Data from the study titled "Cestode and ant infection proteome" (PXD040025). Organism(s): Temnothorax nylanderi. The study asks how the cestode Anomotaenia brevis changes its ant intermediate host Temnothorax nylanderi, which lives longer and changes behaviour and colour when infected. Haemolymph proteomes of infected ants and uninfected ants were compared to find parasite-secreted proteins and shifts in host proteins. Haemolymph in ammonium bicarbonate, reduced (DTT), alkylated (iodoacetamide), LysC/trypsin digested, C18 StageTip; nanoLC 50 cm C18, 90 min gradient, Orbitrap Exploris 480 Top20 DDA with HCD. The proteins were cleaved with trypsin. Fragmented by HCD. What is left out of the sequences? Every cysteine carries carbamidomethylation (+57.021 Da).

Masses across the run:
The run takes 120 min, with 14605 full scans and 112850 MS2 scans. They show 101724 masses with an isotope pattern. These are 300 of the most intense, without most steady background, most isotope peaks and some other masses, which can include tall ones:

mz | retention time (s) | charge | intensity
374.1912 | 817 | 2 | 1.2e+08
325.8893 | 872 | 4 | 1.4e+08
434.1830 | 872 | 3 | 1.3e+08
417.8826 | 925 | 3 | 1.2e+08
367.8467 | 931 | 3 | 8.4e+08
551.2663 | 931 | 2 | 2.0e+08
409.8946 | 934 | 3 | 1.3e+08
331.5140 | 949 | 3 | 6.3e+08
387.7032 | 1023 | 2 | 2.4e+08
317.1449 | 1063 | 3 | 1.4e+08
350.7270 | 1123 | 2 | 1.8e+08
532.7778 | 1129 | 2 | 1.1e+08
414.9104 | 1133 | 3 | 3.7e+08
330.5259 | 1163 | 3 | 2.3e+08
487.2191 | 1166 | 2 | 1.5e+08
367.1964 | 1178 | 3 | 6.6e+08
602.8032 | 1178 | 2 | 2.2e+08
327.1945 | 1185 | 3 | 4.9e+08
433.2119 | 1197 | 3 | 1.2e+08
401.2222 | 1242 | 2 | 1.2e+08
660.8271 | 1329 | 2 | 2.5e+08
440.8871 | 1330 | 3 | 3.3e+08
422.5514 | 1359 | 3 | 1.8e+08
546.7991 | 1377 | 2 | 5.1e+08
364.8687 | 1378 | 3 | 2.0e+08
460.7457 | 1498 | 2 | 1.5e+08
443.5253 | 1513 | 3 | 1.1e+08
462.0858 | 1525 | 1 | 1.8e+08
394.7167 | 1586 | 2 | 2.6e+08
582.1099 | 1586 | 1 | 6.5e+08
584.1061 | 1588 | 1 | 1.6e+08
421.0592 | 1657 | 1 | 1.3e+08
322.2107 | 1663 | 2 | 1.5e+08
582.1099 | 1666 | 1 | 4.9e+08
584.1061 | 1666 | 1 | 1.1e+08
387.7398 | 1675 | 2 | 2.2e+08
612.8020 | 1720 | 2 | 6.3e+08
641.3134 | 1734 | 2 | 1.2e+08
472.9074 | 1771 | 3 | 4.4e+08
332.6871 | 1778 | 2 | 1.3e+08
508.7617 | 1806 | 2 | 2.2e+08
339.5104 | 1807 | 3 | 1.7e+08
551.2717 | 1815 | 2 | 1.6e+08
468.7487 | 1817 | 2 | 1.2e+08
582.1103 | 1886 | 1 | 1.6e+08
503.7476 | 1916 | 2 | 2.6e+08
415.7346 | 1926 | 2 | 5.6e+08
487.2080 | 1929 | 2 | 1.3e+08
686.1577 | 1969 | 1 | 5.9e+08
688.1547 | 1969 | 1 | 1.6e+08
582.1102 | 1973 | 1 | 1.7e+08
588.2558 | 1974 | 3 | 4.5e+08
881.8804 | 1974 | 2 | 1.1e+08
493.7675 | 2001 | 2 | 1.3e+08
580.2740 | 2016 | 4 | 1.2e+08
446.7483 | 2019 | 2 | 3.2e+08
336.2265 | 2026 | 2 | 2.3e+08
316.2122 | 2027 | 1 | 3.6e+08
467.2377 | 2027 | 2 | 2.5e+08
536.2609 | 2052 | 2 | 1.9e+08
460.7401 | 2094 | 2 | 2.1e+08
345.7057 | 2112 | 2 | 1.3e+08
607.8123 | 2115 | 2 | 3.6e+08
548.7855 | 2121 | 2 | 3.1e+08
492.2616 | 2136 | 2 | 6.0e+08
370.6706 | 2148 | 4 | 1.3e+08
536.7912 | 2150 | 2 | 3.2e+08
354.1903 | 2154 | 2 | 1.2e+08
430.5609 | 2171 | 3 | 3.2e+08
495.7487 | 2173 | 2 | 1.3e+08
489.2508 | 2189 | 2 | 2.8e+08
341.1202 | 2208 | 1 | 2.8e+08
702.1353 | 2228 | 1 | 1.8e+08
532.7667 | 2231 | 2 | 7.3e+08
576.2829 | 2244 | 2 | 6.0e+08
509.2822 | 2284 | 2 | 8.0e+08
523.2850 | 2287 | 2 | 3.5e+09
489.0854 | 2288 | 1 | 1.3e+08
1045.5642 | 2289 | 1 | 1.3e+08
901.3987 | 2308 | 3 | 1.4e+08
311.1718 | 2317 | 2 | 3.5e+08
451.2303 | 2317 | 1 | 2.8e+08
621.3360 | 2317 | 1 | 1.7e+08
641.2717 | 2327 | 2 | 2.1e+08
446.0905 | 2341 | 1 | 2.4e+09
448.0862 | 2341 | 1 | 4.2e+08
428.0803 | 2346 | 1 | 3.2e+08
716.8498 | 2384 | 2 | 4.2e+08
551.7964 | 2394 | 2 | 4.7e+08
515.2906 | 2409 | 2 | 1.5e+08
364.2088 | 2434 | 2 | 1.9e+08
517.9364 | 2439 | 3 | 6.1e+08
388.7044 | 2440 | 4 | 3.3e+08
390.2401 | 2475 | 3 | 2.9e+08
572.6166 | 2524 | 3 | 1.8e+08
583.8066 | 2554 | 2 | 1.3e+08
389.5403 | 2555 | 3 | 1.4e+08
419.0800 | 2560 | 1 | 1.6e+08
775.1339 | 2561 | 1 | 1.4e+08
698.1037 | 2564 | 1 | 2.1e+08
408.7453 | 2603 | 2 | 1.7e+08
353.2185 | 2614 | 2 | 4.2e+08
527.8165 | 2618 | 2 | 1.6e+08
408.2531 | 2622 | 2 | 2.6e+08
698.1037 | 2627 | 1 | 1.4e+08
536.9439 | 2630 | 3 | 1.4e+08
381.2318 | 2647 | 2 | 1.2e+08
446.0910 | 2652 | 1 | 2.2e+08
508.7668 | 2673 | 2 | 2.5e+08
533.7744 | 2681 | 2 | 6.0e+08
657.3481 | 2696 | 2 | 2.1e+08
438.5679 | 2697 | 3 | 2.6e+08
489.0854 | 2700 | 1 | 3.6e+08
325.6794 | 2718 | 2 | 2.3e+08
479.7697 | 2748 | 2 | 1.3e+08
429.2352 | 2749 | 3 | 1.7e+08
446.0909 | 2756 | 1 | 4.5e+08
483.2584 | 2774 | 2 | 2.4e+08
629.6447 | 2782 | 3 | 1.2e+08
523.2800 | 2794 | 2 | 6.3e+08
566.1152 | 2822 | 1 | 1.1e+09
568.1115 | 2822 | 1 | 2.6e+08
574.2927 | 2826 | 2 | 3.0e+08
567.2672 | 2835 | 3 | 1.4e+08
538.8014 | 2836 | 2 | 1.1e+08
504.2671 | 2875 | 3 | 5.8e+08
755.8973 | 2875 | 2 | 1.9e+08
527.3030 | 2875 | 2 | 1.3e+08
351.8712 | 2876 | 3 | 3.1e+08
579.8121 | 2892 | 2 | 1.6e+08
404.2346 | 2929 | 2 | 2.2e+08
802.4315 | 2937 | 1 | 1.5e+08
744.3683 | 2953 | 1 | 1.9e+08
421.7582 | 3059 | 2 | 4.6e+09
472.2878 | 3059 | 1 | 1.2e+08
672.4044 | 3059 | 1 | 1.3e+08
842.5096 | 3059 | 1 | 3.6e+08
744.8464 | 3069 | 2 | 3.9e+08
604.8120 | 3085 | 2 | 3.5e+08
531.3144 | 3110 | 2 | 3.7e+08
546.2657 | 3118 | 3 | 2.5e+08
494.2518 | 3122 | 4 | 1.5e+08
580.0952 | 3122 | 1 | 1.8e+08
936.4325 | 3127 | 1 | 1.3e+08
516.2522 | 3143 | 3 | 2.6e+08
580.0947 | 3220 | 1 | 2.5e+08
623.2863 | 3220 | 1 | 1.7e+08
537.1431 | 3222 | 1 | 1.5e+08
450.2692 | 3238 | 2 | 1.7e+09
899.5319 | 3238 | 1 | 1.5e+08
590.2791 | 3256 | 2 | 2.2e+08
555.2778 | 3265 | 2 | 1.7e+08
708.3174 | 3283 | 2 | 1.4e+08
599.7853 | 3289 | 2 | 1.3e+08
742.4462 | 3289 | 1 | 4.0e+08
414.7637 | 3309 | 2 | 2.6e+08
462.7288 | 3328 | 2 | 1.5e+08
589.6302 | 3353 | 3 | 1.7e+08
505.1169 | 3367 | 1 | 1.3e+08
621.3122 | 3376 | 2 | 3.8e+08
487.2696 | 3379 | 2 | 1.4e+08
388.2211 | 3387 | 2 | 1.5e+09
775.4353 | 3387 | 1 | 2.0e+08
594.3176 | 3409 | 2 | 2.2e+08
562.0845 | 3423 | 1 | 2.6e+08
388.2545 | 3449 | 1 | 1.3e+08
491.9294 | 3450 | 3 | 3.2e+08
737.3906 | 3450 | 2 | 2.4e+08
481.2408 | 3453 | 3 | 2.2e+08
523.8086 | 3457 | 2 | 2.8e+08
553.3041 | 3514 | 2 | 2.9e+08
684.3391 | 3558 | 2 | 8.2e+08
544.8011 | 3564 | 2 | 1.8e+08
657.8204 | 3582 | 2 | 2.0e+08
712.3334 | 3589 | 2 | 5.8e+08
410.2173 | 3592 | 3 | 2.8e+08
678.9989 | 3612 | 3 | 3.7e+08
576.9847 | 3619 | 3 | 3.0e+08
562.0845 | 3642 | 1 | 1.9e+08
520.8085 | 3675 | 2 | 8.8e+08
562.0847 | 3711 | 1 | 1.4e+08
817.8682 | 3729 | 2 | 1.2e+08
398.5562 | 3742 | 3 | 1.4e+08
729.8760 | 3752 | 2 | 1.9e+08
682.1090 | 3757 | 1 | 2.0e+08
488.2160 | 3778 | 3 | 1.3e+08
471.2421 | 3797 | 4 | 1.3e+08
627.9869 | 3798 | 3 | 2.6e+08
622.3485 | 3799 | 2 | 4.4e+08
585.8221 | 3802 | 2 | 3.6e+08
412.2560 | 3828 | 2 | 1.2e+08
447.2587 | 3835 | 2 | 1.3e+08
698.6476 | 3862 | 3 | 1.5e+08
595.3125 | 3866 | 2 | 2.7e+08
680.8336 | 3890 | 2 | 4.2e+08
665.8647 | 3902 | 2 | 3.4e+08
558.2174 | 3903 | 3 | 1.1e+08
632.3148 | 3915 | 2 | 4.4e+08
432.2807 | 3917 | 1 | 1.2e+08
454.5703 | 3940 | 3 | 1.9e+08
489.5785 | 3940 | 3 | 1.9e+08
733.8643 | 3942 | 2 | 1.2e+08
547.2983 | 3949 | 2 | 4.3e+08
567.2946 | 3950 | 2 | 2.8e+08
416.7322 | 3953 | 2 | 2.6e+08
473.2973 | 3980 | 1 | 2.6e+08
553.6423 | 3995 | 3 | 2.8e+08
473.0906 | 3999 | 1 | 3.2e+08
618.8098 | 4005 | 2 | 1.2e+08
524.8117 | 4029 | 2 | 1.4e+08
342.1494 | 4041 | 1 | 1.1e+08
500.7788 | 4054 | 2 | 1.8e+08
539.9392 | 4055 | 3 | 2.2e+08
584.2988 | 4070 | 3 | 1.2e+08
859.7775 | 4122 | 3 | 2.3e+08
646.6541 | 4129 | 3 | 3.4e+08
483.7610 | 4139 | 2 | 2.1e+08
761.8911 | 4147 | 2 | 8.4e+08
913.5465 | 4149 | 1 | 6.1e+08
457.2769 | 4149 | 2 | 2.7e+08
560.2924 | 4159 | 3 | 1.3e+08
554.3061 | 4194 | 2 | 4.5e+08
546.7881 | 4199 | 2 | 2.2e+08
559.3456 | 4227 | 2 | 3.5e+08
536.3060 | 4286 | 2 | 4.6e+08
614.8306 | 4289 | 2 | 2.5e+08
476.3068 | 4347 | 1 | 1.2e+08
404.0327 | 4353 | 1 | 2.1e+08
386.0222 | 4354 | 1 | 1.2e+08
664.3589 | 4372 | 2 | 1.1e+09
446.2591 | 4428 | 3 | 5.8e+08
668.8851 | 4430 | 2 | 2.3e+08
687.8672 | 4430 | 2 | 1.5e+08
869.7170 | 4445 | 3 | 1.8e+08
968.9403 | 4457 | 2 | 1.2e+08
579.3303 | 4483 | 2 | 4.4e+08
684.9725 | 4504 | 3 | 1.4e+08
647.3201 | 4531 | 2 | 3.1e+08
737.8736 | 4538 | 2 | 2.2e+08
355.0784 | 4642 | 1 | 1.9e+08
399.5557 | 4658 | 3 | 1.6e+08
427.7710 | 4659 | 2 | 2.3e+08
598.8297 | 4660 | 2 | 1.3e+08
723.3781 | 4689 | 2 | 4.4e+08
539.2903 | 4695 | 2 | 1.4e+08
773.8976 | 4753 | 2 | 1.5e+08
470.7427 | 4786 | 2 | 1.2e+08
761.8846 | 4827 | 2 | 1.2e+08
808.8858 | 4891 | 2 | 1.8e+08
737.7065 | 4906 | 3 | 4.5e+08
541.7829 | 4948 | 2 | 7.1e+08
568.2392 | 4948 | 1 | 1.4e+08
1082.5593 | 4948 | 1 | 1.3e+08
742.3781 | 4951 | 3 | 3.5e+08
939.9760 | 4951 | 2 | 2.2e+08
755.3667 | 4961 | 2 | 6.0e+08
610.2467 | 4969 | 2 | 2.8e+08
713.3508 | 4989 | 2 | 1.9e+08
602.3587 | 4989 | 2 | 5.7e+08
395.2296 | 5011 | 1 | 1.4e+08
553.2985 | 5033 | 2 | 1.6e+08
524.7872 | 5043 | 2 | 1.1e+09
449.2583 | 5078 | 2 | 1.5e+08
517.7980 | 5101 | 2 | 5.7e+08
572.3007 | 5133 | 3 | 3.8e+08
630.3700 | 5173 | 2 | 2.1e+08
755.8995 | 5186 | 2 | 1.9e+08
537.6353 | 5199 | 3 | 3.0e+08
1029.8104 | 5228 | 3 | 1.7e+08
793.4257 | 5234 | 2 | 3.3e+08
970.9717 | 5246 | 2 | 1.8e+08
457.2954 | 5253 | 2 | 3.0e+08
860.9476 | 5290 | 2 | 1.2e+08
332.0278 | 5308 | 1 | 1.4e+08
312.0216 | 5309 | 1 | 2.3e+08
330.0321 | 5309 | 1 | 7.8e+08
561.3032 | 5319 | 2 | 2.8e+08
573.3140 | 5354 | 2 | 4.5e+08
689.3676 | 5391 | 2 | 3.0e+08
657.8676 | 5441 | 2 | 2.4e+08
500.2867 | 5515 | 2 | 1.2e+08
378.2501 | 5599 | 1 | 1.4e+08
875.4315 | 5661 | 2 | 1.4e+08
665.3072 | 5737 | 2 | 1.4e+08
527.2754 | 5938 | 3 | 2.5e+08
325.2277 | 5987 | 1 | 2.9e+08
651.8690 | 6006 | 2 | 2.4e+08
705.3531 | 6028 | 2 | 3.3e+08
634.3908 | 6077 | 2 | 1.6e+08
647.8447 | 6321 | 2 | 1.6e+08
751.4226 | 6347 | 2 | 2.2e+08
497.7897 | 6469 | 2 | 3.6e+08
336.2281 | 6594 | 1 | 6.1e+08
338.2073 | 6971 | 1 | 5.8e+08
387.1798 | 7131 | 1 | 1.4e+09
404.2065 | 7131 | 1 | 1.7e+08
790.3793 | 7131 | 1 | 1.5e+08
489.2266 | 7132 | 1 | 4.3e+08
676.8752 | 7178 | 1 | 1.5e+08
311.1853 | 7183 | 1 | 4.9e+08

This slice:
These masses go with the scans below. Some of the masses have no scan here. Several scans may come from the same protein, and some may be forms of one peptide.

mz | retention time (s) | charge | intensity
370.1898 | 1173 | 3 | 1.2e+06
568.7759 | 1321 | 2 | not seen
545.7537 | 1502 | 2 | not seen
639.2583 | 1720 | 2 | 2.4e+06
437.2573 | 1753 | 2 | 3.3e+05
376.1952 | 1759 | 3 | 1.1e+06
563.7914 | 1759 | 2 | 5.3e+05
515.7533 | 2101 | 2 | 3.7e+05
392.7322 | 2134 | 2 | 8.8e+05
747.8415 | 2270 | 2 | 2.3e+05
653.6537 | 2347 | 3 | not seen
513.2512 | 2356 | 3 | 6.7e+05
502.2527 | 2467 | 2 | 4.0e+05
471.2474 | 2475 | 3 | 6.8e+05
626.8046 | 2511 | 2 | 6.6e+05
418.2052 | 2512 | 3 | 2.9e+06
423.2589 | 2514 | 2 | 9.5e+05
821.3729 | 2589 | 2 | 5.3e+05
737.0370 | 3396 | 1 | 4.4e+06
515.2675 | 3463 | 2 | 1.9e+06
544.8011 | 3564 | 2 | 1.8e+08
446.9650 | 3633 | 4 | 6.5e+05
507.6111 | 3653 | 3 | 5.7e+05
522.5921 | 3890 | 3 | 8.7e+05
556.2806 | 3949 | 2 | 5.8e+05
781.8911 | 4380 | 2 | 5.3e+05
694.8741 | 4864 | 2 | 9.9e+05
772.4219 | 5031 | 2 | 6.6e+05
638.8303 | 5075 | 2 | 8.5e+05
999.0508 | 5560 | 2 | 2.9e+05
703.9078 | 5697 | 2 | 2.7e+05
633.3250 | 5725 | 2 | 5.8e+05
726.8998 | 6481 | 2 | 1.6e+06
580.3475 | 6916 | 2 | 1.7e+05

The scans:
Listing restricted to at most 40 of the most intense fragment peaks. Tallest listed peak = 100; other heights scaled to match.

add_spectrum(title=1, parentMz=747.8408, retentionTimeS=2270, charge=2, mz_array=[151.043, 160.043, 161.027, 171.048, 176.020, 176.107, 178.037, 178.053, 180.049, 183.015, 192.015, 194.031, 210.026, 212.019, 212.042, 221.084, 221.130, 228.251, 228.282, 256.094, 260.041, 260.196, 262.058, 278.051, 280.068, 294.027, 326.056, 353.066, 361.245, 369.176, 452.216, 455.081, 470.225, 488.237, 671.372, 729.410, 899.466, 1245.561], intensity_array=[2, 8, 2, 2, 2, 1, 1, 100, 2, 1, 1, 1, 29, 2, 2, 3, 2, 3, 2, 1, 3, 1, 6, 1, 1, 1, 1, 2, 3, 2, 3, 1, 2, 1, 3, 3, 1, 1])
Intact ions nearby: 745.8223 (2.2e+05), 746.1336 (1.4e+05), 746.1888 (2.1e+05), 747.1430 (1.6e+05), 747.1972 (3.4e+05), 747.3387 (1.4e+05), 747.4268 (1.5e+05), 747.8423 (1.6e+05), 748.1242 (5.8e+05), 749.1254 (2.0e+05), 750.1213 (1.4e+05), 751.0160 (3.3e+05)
Proposed peptides:
  FTGECNNPDAQIK isolated at M+1, more likely than not, 75%
  other, less likely, 25%
Fragment assignments: 671.372 y6; 221.130 a2; 260.196 y2; 899.466 y8; 1245.561 y11

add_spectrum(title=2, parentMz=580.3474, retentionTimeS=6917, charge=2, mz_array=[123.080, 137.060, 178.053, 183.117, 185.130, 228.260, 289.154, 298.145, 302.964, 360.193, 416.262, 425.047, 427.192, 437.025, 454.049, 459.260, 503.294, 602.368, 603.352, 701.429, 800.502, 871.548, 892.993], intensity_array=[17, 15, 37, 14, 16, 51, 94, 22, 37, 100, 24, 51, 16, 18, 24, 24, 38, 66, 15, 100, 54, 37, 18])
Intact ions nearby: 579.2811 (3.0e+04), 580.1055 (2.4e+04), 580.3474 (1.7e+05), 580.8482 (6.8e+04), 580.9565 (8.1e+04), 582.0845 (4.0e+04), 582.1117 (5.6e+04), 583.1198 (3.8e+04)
Proposed peptides: not identified

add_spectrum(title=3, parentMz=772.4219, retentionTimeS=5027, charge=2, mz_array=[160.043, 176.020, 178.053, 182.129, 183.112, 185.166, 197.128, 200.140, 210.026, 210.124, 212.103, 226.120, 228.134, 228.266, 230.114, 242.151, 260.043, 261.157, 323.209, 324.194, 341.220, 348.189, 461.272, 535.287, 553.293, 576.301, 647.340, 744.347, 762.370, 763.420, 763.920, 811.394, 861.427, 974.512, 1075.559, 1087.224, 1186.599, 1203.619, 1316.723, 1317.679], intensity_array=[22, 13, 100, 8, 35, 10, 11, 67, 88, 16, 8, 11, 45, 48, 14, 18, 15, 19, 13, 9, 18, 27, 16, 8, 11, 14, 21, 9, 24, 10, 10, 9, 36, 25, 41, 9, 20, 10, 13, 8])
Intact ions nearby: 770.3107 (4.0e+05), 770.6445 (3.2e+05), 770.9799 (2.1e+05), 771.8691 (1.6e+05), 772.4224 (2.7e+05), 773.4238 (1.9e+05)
Proposed peptides:
  QVLQTLVDADLSNK, almost certain, 99%
Fragment assignments: 200.140 a2; 228.134 b2; 1075.559 y10; 861.427 y8; 348.189 y3; 974.512 y9; 762.370 y7; 647.340 y6; 1186.599 y11-NH3; 261.157 y2; 341.220 b3; 242.151 int LQ; 461.272 y4; 210.124 b2-H2O; 230.114 int QT; 576.301 y5; 323.209 b3-H2O; 1316.723 y12; 553.293 b5-NH3; 763.920 parent-NH3(2+); 763.420 parent-H2O(2+); 1203.619 y11; 324.194 b3-NH3; 744.347 y7-H2O; 212.103 int QT-H2O

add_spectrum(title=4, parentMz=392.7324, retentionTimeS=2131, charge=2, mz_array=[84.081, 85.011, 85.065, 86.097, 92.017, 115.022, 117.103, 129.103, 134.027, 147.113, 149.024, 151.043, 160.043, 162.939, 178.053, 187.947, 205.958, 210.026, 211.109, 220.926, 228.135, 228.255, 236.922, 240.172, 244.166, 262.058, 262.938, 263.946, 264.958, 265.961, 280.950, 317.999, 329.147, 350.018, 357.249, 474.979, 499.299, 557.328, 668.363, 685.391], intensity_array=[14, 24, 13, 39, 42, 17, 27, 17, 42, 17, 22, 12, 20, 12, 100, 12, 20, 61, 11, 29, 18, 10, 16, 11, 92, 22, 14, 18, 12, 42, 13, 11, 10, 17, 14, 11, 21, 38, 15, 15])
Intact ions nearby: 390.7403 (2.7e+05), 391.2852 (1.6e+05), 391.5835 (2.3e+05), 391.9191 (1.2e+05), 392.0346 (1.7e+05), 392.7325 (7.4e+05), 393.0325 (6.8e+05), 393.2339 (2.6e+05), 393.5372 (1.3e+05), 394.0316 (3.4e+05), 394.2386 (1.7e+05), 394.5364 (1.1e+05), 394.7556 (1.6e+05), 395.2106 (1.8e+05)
Proposed peptides:
  VQAELPK, almost certain, 99%
Fragment assignments: 244.166 y2; 86.097 immonium L/I; 557.328 y5; 228.135 b2; 147.113 y1; 129.103 y1-H2O; 668.363 y6-NH3; 685.391 y6; 84.081 immonium K-NH3; 357.249 y3; 211.109 b2-NH3; 329.147 int QAE

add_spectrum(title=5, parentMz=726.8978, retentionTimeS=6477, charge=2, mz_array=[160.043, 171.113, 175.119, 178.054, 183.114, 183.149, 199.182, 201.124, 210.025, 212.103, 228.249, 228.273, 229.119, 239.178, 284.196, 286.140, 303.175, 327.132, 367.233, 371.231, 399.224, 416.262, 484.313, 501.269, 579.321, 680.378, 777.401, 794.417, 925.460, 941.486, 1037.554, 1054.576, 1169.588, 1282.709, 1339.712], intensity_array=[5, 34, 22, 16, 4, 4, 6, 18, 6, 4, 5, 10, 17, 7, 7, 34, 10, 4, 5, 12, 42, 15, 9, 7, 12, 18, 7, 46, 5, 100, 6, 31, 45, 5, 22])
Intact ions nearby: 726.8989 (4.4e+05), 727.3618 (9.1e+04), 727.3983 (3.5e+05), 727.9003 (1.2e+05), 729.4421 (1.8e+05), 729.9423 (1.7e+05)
Proposed peptides:
  IGLDIFNTYLQR, almost certain, 99%
Fragment assignments: 941.486 y7; 794.417 y6; 1169.588 y9; 399.224 b4; 286.140 int GLD; 171.113 b2; 1054.576 y8; 1339.712 y11; 175.119 y1; 680.378 y5; 201.124 int LD-CO; 229.119 int LD; 416.262 y3; 371.231 a4; 579.321 y4; 303.175 y2; 777.401 y6-NH3; 284.196 b3; 1037.554 y8-NH3

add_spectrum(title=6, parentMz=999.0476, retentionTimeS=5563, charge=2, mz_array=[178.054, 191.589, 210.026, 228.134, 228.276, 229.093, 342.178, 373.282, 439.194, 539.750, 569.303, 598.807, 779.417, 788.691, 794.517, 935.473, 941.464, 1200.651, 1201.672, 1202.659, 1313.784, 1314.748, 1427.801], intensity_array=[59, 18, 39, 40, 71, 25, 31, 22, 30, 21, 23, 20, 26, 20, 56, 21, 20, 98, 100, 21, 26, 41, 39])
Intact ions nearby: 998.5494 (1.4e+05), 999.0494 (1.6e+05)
Proposed peptides:
  VQGGNINIGGYEPNPIILK isolated at M+1, highly likely, 90%
Fragment assignments: 1200.651 y11; 794.517 y7; 228.134 b2; 1427.801 y13; 342.178 b4; 439.194 b5-NH3; 779.417 b8-NH3; 229.093 int GGN; 569.303 b6; 373.282 y3

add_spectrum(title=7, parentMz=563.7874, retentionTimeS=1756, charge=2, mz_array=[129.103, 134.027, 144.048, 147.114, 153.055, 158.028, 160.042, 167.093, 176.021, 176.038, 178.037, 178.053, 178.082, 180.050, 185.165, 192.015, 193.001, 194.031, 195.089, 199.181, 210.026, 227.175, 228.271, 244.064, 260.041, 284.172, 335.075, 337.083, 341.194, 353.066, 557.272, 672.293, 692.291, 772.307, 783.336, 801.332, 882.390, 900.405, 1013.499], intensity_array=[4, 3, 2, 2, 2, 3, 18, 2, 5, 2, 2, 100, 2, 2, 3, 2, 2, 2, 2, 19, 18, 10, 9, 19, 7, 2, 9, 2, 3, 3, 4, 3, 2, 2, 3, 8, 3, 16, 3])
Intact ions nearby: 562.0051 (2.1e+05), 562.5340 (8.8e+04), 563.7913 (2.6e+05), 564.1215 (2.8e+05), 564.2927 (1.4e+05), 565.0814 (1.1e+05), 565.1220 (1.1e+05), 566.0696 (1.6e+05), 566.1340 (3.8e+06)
Proposed peptides:
  ILVEDTDGHK, highly likely, 90%
Fragment assignments: 199.181 a2; 900.405 y8; 227.175 b2; 801.332 y7; 129.103 y1-H2O; 557.272 y5; 672.293 y6; 1013.499 y9; 341.194 y3; 783.336 y7-H2O; 882.390 y8-H2O; 284.172 y2; 147.114 y1

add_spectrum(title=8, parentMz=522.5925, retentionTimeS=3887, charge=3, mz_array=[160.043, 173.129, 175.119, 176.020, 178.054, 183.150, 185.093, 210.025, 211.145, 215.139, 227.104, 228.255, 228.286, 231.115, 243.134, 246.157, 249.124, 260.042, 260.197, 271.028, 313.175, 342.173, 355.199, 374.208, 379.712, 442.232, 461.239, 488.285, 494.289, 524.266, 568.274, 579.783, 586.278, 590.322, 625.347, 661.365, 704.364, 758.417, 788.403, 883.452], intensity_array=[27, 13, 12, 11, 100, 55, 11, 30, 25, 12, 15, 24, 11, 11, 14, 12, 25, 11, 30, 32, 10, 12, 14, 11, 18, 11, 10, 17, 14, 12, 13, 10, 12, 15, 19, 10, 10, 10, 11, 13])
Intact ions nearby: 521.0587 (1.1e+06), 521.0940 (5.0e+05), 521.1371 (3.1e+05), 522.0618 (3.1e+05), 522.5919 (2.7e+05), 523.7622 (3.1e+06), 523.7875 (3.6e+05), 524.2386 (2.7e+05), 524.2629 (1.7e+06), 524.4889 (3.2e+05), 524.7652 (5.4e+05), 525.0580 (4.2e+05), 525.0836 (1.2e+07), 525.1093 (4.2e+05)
Proposed peptides:
  EFLETGTYHIEAR, almost certain, 99%
Fragment assignments: 249.124 a2; 625.347 y5; 488.285 y4; 524.266 y9(2+); 246.157 y2; 175.119 y1; 788.403 y6; 313.175 y5(2+); 579.783 y10-H2O(2+)

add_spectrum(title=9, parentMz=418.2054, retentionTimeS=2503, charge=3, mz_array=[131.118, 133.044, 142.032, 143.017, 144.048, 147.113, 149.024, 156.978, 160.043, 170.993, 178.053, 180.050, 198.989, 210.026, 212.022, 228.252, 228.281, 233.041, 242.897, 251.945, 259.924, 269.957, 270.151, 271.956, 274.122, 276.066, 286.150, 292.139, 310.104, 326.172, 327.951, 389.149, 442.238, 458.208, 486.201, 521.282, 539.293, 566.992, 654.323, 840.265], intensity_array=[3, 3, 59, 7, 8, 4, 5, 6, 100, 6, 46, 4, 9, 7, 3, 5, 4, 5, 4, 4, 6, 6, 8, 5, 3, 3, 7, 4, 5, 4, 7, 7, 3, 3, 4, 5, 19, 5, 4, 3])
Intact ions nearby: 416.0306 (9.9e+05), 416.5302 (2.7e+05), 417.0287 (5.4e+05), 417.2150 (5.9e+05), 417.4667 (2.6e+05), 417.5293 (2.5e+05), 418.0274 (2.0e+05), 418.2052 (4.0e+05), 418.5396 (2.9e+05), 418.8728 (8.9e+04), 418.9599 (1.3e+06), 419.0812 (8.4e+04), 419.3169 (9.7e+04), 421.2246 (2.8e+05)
Proposed peptides:
  LCDPIDPGHTK, highly likely, 90%
Fragment assignments: 539.293 y5; 270.151 y5(2+); 389.149 b3; 521.282 y5-H2O; 486.201 b4; 654.323 y6; 147.113 y1; 442.238 y4; 274.122 b2; 133.044 immonium C(cam); 458.208 a4

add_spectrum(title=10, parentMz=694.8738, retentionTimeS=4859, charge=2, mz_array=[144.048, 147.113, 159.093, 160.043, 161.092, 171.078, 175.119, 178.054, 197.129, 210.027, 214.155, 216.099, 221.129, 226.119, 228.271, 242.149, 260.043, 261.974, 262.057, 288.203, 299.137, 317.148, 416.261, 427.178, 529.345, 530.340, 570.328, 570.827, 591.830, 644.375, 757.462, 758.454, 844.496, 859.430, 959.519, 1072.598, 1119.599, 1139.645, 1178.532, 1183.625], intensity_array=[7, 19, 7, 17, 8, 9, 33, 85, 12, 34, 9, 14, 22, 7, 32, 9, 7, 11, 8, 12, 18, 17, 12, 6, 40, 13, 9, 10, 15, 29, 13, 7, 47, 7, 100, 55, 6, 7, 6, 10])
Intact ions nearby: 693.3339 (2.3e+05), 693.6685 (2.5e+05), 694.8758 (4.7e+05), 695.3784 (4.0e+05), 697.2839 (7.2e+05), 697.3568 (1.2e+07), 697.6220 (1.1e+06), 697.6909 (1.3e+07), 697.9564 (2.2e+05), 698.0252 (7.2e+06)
Proposed peptides:
  TSQIDSLDIQLR, almost certain, 99%
Fragment assignments: 959.519 y8; 1072.598 y9; 844.496 y7; 529.345 y4; 175.119 y1; 644.375 y5; 299.137 b3-H2O; 317.148 b3; 591.830 y10-H2O(2+); 216.099 int SQ; 757.462 y6; 416.261 y3; 288.203 y2; 1183.625 y10-NH3; 242.149 int QI; 171.078 b2-H2O; 214.155 int QI-CO; 161.092 a2

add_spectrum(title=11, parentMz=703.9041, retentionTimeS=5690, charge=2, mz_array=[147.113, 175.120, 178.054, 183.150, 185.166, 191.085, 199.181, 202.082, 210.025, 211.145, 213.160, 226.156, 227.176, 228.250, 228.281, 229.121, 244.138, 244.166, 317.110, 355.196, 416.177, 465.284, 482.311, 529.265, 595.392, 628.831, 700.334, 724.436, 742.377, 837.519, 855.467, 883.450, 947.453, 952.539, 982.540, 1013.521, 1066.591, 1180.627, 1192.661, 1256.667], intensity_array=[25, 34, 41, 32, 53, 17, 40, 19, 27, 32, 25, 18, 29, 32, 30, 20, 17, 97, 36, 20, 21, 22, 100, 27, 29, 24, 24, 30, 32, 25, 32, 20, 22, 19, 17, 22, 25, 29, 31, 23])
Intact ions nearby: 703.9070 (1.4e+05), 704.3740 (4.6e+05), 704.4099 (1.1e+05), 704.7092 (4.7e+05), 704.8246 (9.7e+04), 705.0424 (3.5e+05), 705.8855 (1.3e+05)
Proposed peptides:
  LLNNDLELPPLR, almost certain, 99%
Fragment assignments: 482.311 y4; 199.181 a2; 175.120 y1; 724.436 y6; 1180.627 y10; 227.176 b2; 595.392 y5; 837.519 y7; 1066.591 y9; 465.284 y4-NH3; 952.539 y8

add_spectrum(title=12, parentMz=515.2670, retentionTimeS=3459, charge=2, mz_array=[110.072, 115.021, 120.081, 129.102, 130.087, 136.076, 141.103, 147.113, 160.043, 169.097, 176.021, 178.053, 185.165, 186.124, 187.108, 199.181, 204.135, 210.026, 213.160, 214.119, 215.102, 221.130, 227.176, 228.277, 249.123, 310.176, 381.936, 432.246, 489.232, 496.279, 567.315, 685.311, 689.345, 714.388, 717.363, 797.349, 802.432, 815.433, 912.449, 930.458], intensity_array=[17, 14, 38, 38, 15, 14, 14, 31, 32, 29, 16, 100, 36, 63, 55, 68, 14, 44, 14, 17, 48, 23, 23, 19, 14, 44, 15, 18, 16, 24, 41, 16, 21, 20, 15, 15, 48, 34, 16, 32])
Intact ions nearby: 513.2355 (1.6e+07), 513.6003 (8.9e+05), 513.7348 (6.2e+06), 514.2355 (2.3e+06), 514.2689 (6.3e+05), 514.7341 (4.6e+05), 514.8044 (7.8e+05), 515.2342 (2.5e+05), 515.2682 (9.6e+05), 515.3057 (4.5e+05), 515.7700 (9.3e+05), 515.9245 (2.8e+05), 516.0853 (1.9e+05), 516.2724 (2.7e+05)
Proposed peptides:
  VDTFASVYK, almost certain, 99%
Fragment assignments: 187.108 a2; 215.102 b2; 310.176 y2; 567.315 y5; 129.102 y1-H2O; 120.081 immonium F; 815.433 y7; 930.458 y8; 147.113 y1; 496.279 y4; 714.388 y6; 912.449 y8-H2O; 130.087 y1-NH3; 136.076 immonium Y

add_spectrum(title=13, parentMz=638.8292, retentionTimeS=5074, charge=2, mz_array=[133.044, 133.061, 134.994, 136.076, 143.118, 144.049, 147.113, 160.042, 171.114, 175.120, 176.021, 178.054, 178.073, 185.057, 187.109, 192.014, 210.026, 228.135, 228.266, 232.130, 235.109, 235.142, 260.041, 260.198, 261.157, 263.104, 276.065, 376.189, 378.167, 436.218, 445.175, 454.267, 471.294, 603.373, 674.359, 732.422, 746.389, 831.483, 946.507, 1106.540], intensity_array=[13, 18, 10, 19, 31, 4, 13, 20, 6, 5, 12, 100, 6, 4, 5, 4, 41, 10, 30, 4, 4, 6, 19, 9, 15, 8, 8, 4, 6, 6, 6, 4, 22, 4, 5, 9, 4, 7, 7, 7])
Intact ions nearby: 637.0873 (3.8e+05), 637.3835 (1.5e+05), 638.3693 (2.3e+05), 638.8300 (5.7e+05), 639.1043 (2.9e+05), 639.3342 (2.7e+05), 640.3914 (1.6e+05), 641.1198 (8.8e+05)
Proposed peptides:
  GICDVETELLK, almost certain, 99%
Fragment assignments: 143.118 a2; 133.044 immonium C(cam); 147.113 y1; 260.198 y2; 732.422 y6; 1106.540 y9; 946.507 y8; 831.483 y7; 171.114 b2; 603.373 y5

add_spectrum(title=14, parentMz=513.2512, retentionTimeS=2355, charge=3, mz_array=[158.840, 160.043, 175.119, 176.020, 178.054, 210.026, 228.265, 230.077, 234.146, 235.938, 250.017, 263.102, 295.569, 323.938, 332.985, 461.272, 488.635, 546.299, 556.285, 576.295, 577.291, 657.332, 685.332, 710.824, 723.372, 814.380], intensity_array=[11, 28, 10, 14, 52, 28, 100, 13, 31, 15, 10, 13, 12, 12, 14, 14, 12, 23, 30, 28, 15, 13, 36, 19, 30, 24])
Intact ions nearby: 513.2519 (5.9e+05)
Proposed peptides:
  VDRGQEEFDNISK isolated at M+1, almost certain, 99%
Fragment assignments: 685.332 b6; 234.146 y2; 723.372 y6; 556.285 b5; 576.295 y5; 814.380 b7; 710.824 y12-NH3(2+); 461.272 y4; 657.332 a6

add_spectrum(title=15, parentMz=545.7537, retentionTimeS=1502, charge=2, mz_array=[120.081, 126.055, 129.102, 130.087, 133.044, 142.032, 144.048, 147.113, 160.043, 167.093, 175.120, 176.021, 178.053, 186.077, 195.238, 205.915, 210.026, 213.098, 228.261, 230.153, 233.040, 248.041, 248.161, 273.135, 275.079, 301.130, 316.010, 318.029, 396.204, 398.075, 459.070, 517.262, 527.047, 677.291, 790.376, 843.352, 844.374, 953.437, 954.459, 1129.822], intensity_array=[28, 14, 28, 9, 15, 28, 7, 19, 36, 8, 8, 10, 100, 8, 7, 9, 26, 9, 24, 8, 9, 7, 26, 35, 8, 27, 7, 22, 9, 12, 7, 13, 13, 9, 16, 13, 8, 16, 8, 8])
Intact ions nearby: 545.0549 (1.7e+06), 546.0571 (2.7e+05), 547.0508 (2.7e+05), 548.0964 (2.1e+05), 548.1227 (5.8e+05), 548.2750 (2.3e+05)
Proposed peptides:
  HYLCGPDTK, almost certain, 99%
Fragment assignments: 273.135 a2; 129.102 y1-H2O; 301.130 b2; 248.161 y2; 147.113 y1; 953.437 y8; 790.376 y7; 133.044 immonium C(cam); 517.262 y5; 843.352 b7; 130.087 y1-NH3; 396.204 b3-H2O; 677.291 y6; 230.153 y2-H2O

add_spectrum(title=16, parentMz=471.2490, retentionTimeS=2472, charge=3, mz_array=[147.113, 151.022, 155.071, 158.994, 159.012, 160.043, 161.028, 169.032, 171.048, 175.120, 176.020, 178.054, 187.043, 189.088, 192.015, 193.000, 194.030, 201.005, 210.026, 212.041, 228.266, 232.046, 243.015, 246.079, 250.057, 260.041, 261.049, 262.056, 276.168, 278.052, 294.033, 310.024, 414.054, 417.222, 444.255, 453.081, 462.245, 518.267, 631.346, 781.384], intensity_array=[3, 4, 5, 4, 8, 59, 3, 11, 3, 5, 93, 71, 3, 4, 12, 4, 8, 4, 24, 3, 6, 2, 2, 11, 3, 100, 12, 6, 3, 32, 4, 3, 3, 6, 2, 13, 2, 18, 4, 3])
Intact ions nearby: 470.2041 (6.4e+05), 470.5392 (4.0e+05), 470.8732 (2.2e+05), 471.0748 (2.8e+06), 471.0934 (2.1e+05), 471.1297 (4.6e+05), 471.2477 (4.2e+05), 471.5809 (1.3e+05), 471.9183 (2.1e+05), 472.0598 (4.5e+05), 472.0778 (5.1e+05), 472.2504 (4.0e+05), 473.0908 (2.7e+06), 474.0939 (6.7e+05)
Proposed peptides:
  ALHSAVDSLTNQR, highly likely, 90%
Fragment assignments: 518.267 y4; 417.222 y3; 175.120 y1; 631.346 y5; 781.384 b8; 462.245 b5-H2O

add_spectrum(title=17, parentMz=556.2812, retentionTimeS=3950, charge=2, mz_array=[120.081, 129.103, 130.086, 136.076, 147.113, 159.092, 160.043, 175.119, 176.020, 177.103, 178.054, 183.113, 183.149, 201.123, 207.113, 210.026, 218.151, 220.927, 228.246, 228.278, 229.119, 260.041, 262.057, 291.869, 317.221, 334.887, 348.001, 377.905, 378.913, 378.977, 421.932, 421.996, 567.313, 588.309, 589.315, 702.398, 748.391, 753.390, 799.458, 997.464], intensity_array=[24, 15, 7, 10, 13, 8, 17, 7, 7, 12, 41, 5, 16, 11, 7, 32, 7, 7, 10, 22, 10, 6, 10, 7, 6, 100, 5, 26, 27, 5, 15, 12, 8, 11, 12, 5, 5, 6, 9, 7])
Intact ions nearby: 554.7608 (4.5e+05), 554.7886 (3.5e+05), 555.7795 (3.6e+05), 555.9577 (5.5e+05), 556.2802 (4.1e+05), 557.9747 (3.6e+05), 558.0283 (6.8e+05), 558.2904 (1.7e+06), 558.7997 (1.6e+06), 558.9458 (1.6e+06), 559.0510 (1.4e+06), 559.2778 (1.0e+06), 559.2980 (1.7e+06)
Proposed peptides:
  LDEWSYVAK isolated at M+1, almost certain, 98%
Fragment assignments: 129.103 y1-H2O; 147.113 y1; 201.123 a2; 229.119 b2; 136.076 immonium Y; 159.092 immonium W; 567.313 y5; 997.464 y8; 218.151 y2; 130.086 y1-NH3; 753.390 y6; 317.221 y3

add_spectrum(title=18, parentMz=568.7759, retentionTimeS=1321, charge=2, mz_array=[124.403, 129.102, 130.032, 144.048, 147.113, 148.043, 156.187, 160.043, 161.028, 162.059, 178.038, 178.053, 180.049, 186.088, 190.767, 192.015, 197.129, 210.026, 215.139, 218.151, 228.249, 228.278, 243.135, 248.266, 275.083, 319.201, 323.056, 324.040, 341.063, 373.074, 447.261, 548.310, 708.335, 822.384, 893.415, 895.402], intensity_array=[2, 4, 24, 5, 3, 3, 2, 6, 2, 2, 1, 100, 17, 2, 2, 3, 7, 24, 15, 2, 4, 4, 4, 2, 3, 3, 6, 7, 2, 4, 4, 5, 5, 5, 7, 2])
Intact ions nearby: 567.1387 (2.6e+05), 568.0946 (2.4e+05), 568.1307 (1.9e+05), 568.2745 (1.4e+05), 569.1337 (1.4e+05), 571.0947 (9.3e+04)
Proposed peptides:
  ELANCTGATAK isolated at M+1, almost certain, 99%
Fragment assignments: 215.139 a2; 893.415 y9; 822.384 y8; 708.335 y7; 548.310 y6; 129.102 y1-H2O; 447.261 y5; 243.135 b2; 147.113 y1; 319.201 y3; 218.151 y2

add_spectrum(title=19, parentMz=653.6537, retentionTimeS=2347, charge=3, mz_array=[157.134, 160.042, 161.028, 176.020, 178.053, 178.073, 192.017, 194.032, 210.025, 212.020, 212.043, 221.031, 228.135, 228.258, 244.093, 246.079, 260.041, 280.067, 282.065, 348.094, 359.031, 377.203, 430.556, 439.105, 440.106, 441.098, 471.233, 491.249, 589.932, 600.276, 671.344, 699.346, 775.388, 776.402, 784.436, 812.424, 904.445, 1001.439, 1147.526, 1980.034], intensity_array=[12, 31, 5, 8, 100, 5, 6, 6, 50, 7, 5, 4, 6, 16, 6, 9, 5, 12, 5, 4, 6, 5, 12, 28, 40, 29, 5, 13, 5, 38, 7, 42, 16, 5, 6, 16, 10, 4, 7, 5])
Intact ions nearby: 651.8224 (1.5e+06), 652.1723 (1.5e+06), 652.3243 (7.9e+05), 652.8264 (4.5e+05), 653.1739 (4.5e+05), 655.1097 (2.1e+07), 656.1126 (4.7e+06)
Proposed peptides:
  RENAEVINEEGNINTEK, almost certain, 99%
Fragment assignments: 699.346 b6; 600.276 b5; 812.424 b7; 775.388 y7; 491.249 y4; 904.445 y8; 671.344 y12-H2O(2+); 1147.526 y10; 784.436 a7; 377.203 y3; 471.233 b4

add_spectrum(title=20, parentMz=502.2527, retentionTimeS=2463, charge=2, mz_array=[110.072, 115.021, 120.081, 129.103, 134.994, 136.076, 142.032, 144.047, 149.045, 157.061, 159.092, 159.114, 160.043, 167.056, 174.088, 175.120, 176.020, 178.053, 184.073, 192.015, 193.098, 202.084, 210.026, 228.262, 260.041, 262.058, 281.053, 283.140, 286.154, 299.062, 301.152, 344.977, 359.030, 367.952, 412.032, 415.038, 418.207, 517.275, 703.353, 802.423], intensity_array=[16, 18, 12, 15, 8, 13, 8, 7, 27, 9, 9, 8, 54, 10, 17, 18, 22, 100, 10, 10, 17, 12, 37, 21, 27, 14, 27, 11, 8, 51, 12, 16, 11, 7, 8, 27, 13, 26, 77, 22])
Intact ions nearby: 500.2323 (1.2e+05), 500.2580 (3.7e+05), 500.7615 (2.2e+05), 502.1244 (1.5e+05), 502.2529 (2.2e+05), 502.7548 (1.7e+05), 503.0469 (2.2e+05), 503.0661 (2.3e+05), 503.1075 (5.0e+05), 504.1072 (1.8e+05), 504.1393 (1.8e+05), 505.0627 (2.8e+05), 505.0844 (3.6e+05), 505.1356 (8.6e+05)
Proposed peptides:
  NSVWVNER, almost certain, 99%
Fragment assignments: 703.353 y5; 517.275 y4; 802.423 y6; 175.120 y1; 174.088 a2; 418.207 y3; 301.152 b3; 202.084 b2; 283.140 b3-H2O; 184.073 b2-H2O; 159.092 immonium W; 286.154 y2-H2O

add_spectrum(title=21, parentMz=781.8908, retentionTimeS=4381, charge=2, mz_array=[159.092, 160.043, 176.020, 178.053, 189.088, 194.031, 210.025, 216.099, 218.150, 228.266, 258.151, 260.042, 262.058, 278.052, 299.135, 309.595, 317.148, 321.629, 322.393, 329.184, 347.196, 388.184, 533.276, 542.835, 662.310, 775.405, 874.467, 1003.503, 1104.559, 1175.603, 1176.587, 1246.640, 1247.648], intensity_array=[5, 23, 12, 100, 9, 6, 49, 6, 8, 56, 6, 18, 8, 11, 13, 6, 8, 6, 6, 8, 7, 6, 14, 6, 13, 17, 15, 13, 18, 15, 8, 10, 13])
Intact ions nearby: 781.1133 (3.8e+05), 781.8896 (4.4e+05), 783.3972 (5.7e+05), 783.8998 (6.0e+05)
Proposed peptides:
  TSQAATEVIEWEAK, almost certain, 99%
Fragment assignments: 1104.559 y9; 775.405 y6; 874.467 y7; 1175.603 y10; 533.276 y4; 662.310 y5; 1003.503 y8; 1247.648 y11 isotope; 299.135 b3-H2O; 1246.640 y11; 189.088 b2; 218.150 y2; 317.148 b3; 329.184 y3-H2O; 347.196 y3; 388.184 b4; 159.092 immonium W

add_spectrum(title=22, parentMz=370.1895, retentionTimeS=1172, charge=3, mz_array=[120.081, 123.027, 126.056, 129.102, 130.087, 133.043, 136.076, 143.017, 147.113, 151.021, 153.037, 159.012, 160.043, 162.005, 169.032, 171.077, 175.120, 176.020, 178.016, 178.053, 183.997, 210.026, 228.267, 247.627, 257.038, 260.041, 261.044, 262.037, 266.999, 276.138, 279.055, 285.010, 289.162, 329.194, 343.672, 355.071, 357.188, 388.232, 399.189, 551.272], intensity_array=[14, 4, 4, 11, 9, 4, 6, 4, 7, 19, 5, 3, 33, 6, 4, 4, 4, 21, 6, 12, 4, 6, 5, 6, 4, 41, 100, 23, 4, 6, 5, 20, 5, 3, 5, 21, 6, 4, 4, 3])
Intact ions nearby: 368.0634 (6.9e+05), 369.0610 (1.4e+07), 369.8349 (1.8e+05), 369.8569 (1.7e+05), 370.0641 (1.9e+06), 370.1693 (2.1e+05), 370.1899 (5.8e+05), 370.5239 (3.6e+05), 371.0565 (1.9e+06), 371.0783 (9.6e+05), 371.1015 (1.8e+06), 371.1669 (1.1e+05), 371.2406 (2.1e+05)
Proposed peptides:
  RAEHGYTFK, highly likely, 90%
Fragment assignments: 120.081 immonium F; 129.102 y1-H2O; 130.087 y1-NH3; 147.113 y1; 136.076 immonium Y; 247.627 b4(2+); 276.138 b5(2+); 357.188 b3; 399.189 b7-H2O(2+); 551.272 b5; 329.194 a3

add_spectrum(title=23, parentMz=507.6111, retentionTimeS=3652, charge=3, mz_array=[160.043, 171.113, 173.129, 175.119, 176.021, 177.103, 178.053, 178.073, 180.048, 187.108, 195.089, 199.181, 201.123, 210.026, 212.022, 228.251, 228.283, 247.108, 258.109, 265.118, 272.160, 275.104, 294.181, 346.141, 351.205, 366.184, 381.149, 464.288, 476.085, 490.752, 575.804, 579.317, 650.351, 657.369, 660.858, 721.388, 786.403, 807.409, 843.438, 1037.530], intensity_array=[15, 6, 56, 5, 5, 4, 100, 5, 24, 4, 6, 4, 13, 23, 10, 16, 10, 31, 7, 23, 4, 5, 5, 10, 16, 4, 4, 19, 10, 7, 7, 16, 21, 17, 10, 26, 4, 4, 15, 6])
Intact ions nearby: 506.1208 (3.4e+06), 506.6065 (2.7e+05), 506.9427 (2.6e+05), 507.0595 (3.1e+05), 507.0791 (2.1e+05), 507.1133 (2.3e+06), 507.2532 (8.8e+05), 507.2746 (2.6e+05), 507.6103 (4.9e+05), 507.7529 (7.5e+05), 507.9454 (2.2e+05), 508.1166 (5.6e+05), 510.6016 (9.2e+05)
Proposed peptides:
  SIAVLGHGEPGASLGR, almost certain, 99%
Fragment assignments: 173.129 a2; 657.369 y7; 843.438 y9; 201.123 b2; 660.858 y14(2+); 575.804 y12(2+); 490.752 y10(2+); 1037.530 y11; 175.119 y1; 272.160 b3; 786.403 y8

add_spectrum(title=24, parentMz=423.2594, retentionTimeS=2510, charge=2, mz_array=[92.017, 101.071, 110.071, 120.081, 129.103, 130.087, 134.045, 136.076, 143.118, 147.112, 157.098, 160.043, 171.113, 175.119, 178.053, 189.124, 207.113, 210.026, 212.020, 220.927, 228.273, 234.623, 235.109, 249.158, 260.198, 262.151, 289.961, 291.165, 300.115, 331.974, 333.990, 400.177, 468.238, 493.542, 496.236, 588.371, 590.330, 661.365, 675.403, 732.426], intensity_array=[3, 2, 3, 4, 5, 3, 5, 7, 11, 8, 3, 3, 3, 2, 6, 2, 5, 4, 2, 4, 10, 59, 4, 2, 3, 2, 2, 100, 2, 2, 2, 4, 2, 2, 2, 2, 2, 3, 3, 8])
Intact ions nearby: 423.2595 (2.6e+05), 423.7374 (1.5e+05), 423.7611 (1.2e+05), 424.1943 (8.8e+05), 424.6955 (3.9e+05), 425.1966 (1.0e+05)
Proposed peptides:
  IGSAVSALK, highly likely, 85%
  other, less likely, 15%
Fragment assignments: 143.118 a2; 732.426 y8; 147.112 y1; 129.103 y1-H2O; 675.403 y7; 130.087 y1-NH3; 171.113 b2; 260.198 y2; 588.371 y6

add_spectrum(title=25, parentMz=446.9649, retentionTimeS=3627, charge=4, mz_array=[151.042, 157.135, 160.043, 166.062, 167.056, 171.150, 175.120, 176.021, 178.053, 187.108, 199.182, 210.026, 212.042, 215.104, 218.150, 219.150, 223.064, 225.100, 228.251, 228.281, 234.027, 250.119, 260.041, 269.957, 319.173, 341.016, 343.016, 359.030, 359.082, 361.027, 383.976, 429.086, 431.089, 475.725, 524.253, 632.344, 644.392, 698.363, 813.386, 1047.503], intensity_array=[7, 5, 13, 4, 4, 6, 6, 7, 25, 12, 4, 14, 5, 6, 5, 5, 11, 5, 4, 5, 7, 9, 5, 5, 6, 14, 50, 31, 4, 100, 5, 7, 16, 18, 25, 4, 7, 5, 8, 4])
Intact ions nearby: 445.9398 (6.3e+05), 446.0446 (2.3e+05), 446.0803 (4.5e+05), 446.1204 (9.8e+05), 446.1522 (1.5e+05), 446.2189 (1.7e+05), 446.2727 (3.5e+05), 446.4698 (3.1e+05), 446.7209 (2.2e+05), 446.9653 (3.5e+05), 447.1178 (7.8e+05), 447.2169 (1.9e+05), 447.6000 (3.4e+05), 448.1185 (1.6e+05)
Proposed peptides:
  N[Deamidated]YNVVFPHDEHLSGR, about even, 45%
  NYN[Deamidated]VVFPHDEHLSGR, less likely, 35%
  other, less likely, 20%
Fragment assignments, assuming the first: 524.253 y9(2+); 475.725 y8(2+); 813.386 y7; 319.173 y3; 175.120 y1; 698.363 y6; 1047.503 y9

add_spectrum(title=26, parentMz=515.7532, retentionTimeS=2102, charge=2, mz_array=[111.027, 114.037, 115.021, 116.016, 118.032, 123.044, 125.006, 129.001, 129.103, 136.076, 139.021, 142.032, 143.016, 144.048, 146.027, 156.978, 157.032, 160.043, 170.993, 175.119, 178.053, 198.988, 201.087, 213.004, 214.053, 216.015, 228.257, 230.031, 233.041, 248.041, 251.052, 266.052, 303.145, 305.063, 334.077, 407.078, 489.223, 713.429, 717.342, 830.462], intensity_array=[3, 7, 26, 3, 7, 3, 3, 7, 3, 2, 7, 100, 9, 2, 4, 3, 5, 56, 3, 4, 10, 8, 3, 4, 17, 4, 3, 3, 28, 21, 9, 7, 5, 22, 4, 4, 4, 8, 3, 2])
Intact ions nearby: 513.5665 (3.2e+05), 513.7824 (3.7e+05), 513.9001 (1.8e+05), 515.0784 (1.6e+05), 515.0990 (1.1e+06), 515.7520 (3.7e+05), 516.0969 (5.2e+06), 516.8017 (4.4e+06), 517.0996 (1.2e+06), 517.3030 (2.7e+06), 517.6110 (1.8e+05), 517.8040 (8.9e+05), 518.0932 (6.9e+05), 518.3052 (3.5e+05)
Proposed peptides:
  AEIVEPGCR, about even, 50%
  other, about even, 50%
Fragment assignments: 175.119 y1; 489.223 y4; 717.342 y6; 201.087 b2

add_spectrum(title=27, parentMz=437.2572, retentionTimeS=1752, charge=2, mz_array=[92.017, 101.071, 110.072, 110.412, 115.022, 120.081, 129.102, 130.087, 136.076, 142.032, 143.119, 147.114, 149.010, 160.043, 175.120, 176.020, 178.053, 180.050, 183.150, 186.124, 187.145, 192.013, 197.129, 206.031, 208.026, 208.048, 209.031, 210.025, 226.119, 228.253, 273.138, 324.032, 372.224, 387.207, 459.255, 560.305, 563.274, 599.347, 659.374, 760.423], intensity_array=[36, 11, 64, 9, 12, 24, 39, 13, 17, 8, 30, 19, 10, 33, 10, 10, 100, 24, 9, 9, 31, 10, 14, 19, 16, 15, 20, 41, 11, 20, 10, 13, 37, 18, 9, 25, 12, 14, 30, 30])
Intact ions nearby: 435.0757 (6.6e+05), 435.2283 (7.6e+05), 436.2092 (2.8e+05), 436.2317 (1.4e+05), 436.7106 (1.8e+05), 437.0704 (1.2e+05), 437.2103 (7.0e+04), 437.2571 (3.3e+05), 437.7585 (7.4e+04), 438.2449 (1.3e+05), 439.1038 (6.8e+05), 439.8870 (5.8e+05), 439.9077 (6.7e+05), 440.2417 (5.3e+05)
Proposed peptides:
  ITVTSPQK, almost certain, 99%
Fragment assignments: 129.102 y1-H2O; 372.224 y3; 187.145 a2; 659.374 y6; 760.423 y7; 560.305 y5; 147.114 y1; 197.129 b2-H2O; 599.347 b6; 130.087 y1-NH3; 101.071 immonium Q; 459.255 y4

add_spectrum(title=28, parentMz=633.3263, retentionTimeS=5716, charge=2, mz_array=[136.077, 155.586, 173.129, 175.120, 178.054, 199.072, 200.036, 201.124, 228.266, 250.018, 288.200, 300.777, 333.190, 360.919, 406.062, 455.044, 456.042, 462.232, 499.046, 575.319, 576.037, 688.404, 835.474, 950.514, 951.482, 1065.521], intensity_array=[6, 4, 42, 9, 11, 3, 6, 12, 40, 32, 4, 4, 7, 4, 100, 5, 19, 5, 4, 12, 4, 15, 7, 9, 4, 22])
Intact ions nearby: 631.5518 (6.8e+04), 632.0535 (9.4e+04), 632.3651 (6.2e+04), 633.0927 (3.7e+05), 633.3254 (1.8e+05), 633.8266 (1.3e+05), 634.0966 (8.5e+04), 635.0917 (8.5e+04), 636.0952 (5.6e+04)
Proposed peptides:
  SLDDFLLESAR, almost certain, 99%
Fragment assignments: 173.129 a2; 1065.521 y9; 688.404 y6; 575.319 y5; 201.124 b2; 175.120 y1; 333.190 y3; 835.474 y7; 462.232 y4

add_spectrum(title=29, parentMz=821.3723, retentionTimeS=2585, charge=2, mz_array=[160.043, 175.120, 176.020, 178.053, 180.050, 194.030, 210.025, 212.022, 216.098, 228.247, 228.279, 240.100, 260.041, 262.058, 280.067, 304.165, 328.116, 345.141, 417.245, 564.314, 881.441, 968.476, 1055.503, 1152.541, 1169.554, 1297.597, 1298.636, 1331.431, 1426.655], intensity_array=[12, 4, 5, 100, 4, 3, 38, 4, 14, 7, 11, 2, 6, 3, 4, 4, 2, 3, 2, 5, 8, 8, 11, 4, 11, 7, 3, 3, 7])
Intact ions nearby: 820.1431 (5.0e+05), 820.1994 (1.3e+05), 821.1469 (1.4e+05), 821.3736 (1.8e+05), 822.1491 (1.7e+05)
Proposed peptides:
  SQEQNSSSTEFLER, almost certain, 99%
Fragment assignments: 216.098 b2; 1055.503 y9; 1169.554 y10; 968.476 y8; 881.441 y7; 1426.655 y12; 1297.597 y11; 564.314 y4; 304.165 y2; 175.120 y1; 345.141 b3; 417.245 y3; 328.116 b3-NH3

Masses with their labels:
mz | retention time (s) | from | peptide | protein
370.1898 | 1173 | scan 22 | RAEHGYTFK | Sarcosine dehydrogenase, mitochondrial (A0A4S2K8N2)
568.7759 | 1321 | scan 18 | ELANCTGATAK isolated at M+1 | Sorting nexin-2 isoform X1 (A0A6J1RCL8)
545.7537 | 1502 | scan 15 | HYLCGPDTK | Sarcosine dehydrogenase, mitochondrial (A0A4S2K8N2)
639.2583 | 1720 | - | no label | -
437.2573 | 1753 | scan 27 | ITVTSPQK | Sorting nexin-2 isoform X1 (A0A6J1RCL8)
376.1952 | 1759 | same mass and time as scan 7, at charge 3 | ILVEDTDGHK | Sarcosine dehydrogenase, mitochondrial (A0A4S2K8N2)
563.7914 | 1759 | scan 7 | ILVEDTDGHK | Sarcosine dehydrogenase, mitochondrial (A0A4S2K8N2)
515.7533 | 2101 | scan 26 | AEIVEPGCR (only a guess) | Uncharacterized protein LOC112453642 (A0A6J1PLS2), if the peptide is right
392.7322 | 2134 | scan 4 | VQAELPK | Sorting nexin-2 isoform X1 (A0A6J1RCL8)
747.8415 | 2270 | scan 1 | FTGECNNPDAQIK isolated at M+1 (uncertain) | Uncharacterized protein LOC112453642 (A0A6J1PLS2), if the peptide is right
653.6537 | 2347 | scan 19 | RENAEVINEEGNINTEK | Sialin-like (A0A6J1QVZ4)
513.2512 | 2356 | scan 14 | VDRGQEEFDNISK isolated at M+1 | Sorting nexin-2 isoform X1 (A0A6J1RCL8)
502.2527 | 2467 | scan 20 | NSVWVNER | Sarcosine dehydrogenase, mitochondrial (A0A4S2K8N2)
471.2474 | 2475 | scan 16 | ALHSAVDSLTNQR | Sorting nexin-2 isoform X1 (A0A6J1RCL8)
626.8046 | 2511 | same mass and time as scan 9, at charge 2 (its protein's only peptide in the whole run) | LCDPIDPGHTK | Serine protease K12H4.7 (A0A6J1QS43) (rests on one peptide)
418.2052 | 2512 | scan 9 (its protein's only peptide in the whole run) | LCDPIDPGHTK | Serine protease K12H4.7 (A0A6J1QS43) (rests on one peptide)
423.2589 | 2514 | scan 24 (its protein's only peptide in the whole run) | IGSAVSALK | Uncharacterized protein (A0A4S2KGG9) (rests on one peptide)
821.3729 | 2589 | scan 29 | SQEQNSSSTEFLER | Sorting nexin-2 isoform X1 (A0A6J1RCL8)
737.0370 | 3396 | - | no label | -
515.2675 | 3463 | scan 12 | VDTFASVYK | 40S ribosomal protein S7 (A0A6J1QCQ0)
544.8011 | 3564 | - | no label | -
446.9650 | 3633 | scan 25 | N[Deamidated]YNVVFPHDEHLSGR (only a guess) | Sarcosine dehydrogenase, mitochondrial (A0A4S2K8N2), if the peptide is right
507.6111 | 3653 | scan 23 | SIAVLGHGEPGASLGR | Sorting nexin-2 isoform X1 (A0A6J1RCL8)
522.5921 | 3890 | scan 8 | EFLETGTYHIEAR | Sarcosine dehydrogenase, mitochondrial (A0A4S2K8N2)
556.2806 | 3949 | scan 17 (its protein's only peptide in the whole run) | LDEWSYVAK isolated at M+1 | Glutathione S-transferase 1-1 (A0A6J1R3V4) (rests on one peptide)
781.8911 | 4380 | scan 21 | TSQAATEVIEWEAK | Sorting nexin-2 isoform X1 (A0A6J1RCL8)
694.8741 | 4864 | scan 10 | TSQIDSLDIQLR | Sorting nexin-2 isoform X1 (A0A6J1RCL8)
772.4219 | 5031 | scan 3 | QVLQTLVDADLSNK | Sarcosine dehydrogenase, mitochondrial (A0A4S2K8N2)
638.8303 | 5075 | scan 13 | GICDVETELLK | Sarcosine dehydrogenase, mitochondrial (A0A4S2K8N2)
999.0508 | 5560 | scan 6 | VQGGNINIGGYEPNPIILK isolated at M+1 | Sarcosine dehydrogenase, mitochondrial (A0A4S2K8N2)
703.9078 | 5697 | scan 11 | LLNNDLELPPLR | PRA1 family protein (A0A6J1RAY9)
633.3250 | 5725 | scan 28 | SLDDFLLESAR | PRA1 family protein (A0A6J1RAY9)
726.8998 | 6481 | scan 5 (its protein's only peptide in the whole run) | IGLDIFNTYLQR | Glutathione S-transferase 1-1 (A0A6J1R3V4) (rests on one peptide)
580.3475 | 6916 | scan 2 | no label | -

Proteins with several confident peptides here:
- Scans 3, 6, 7, 8, 13, 15, 20 and 22: 8 peptides of Sarcosine dehydrogenase, mitochondrial (DBV15_04699, A0A4S2K8N2, Temnothorax longispinosus). These scans cover residues 99-109, 221-230, 300-318, 431-438, 559-567, 671-684, 831-839 and 858-870 of its 897 residues. Scan 25 may belong here too.
- Scans 4, 10, 14, 16, 18, 21, 23, 27 and 29: 9 peptides of Sorting nexin-2 isoform X1 (LOC112467974, A0A6J1RCL8, Temnothorax curvispinosus). These scans cover residues 51-57, 130-137, 212-225, 305-329, 331-357 and 438-464 of its 514 residues.
- Scans 5 and 17: 2 peptides of Glutathione S-transferase 1-1 (LOC112465799, A0A6J1R3V4, Temnothorax curvispinosus). These scans cover residues 132-143 and 175-183 of its 230 residues.
- Scans 11 and 28: 2 peptides of PRA1 family protein (LOC112466212, A0A6J1RAY9, Temnothorax curvispinosus). These scans cover residues 6-28 of its 196 residues.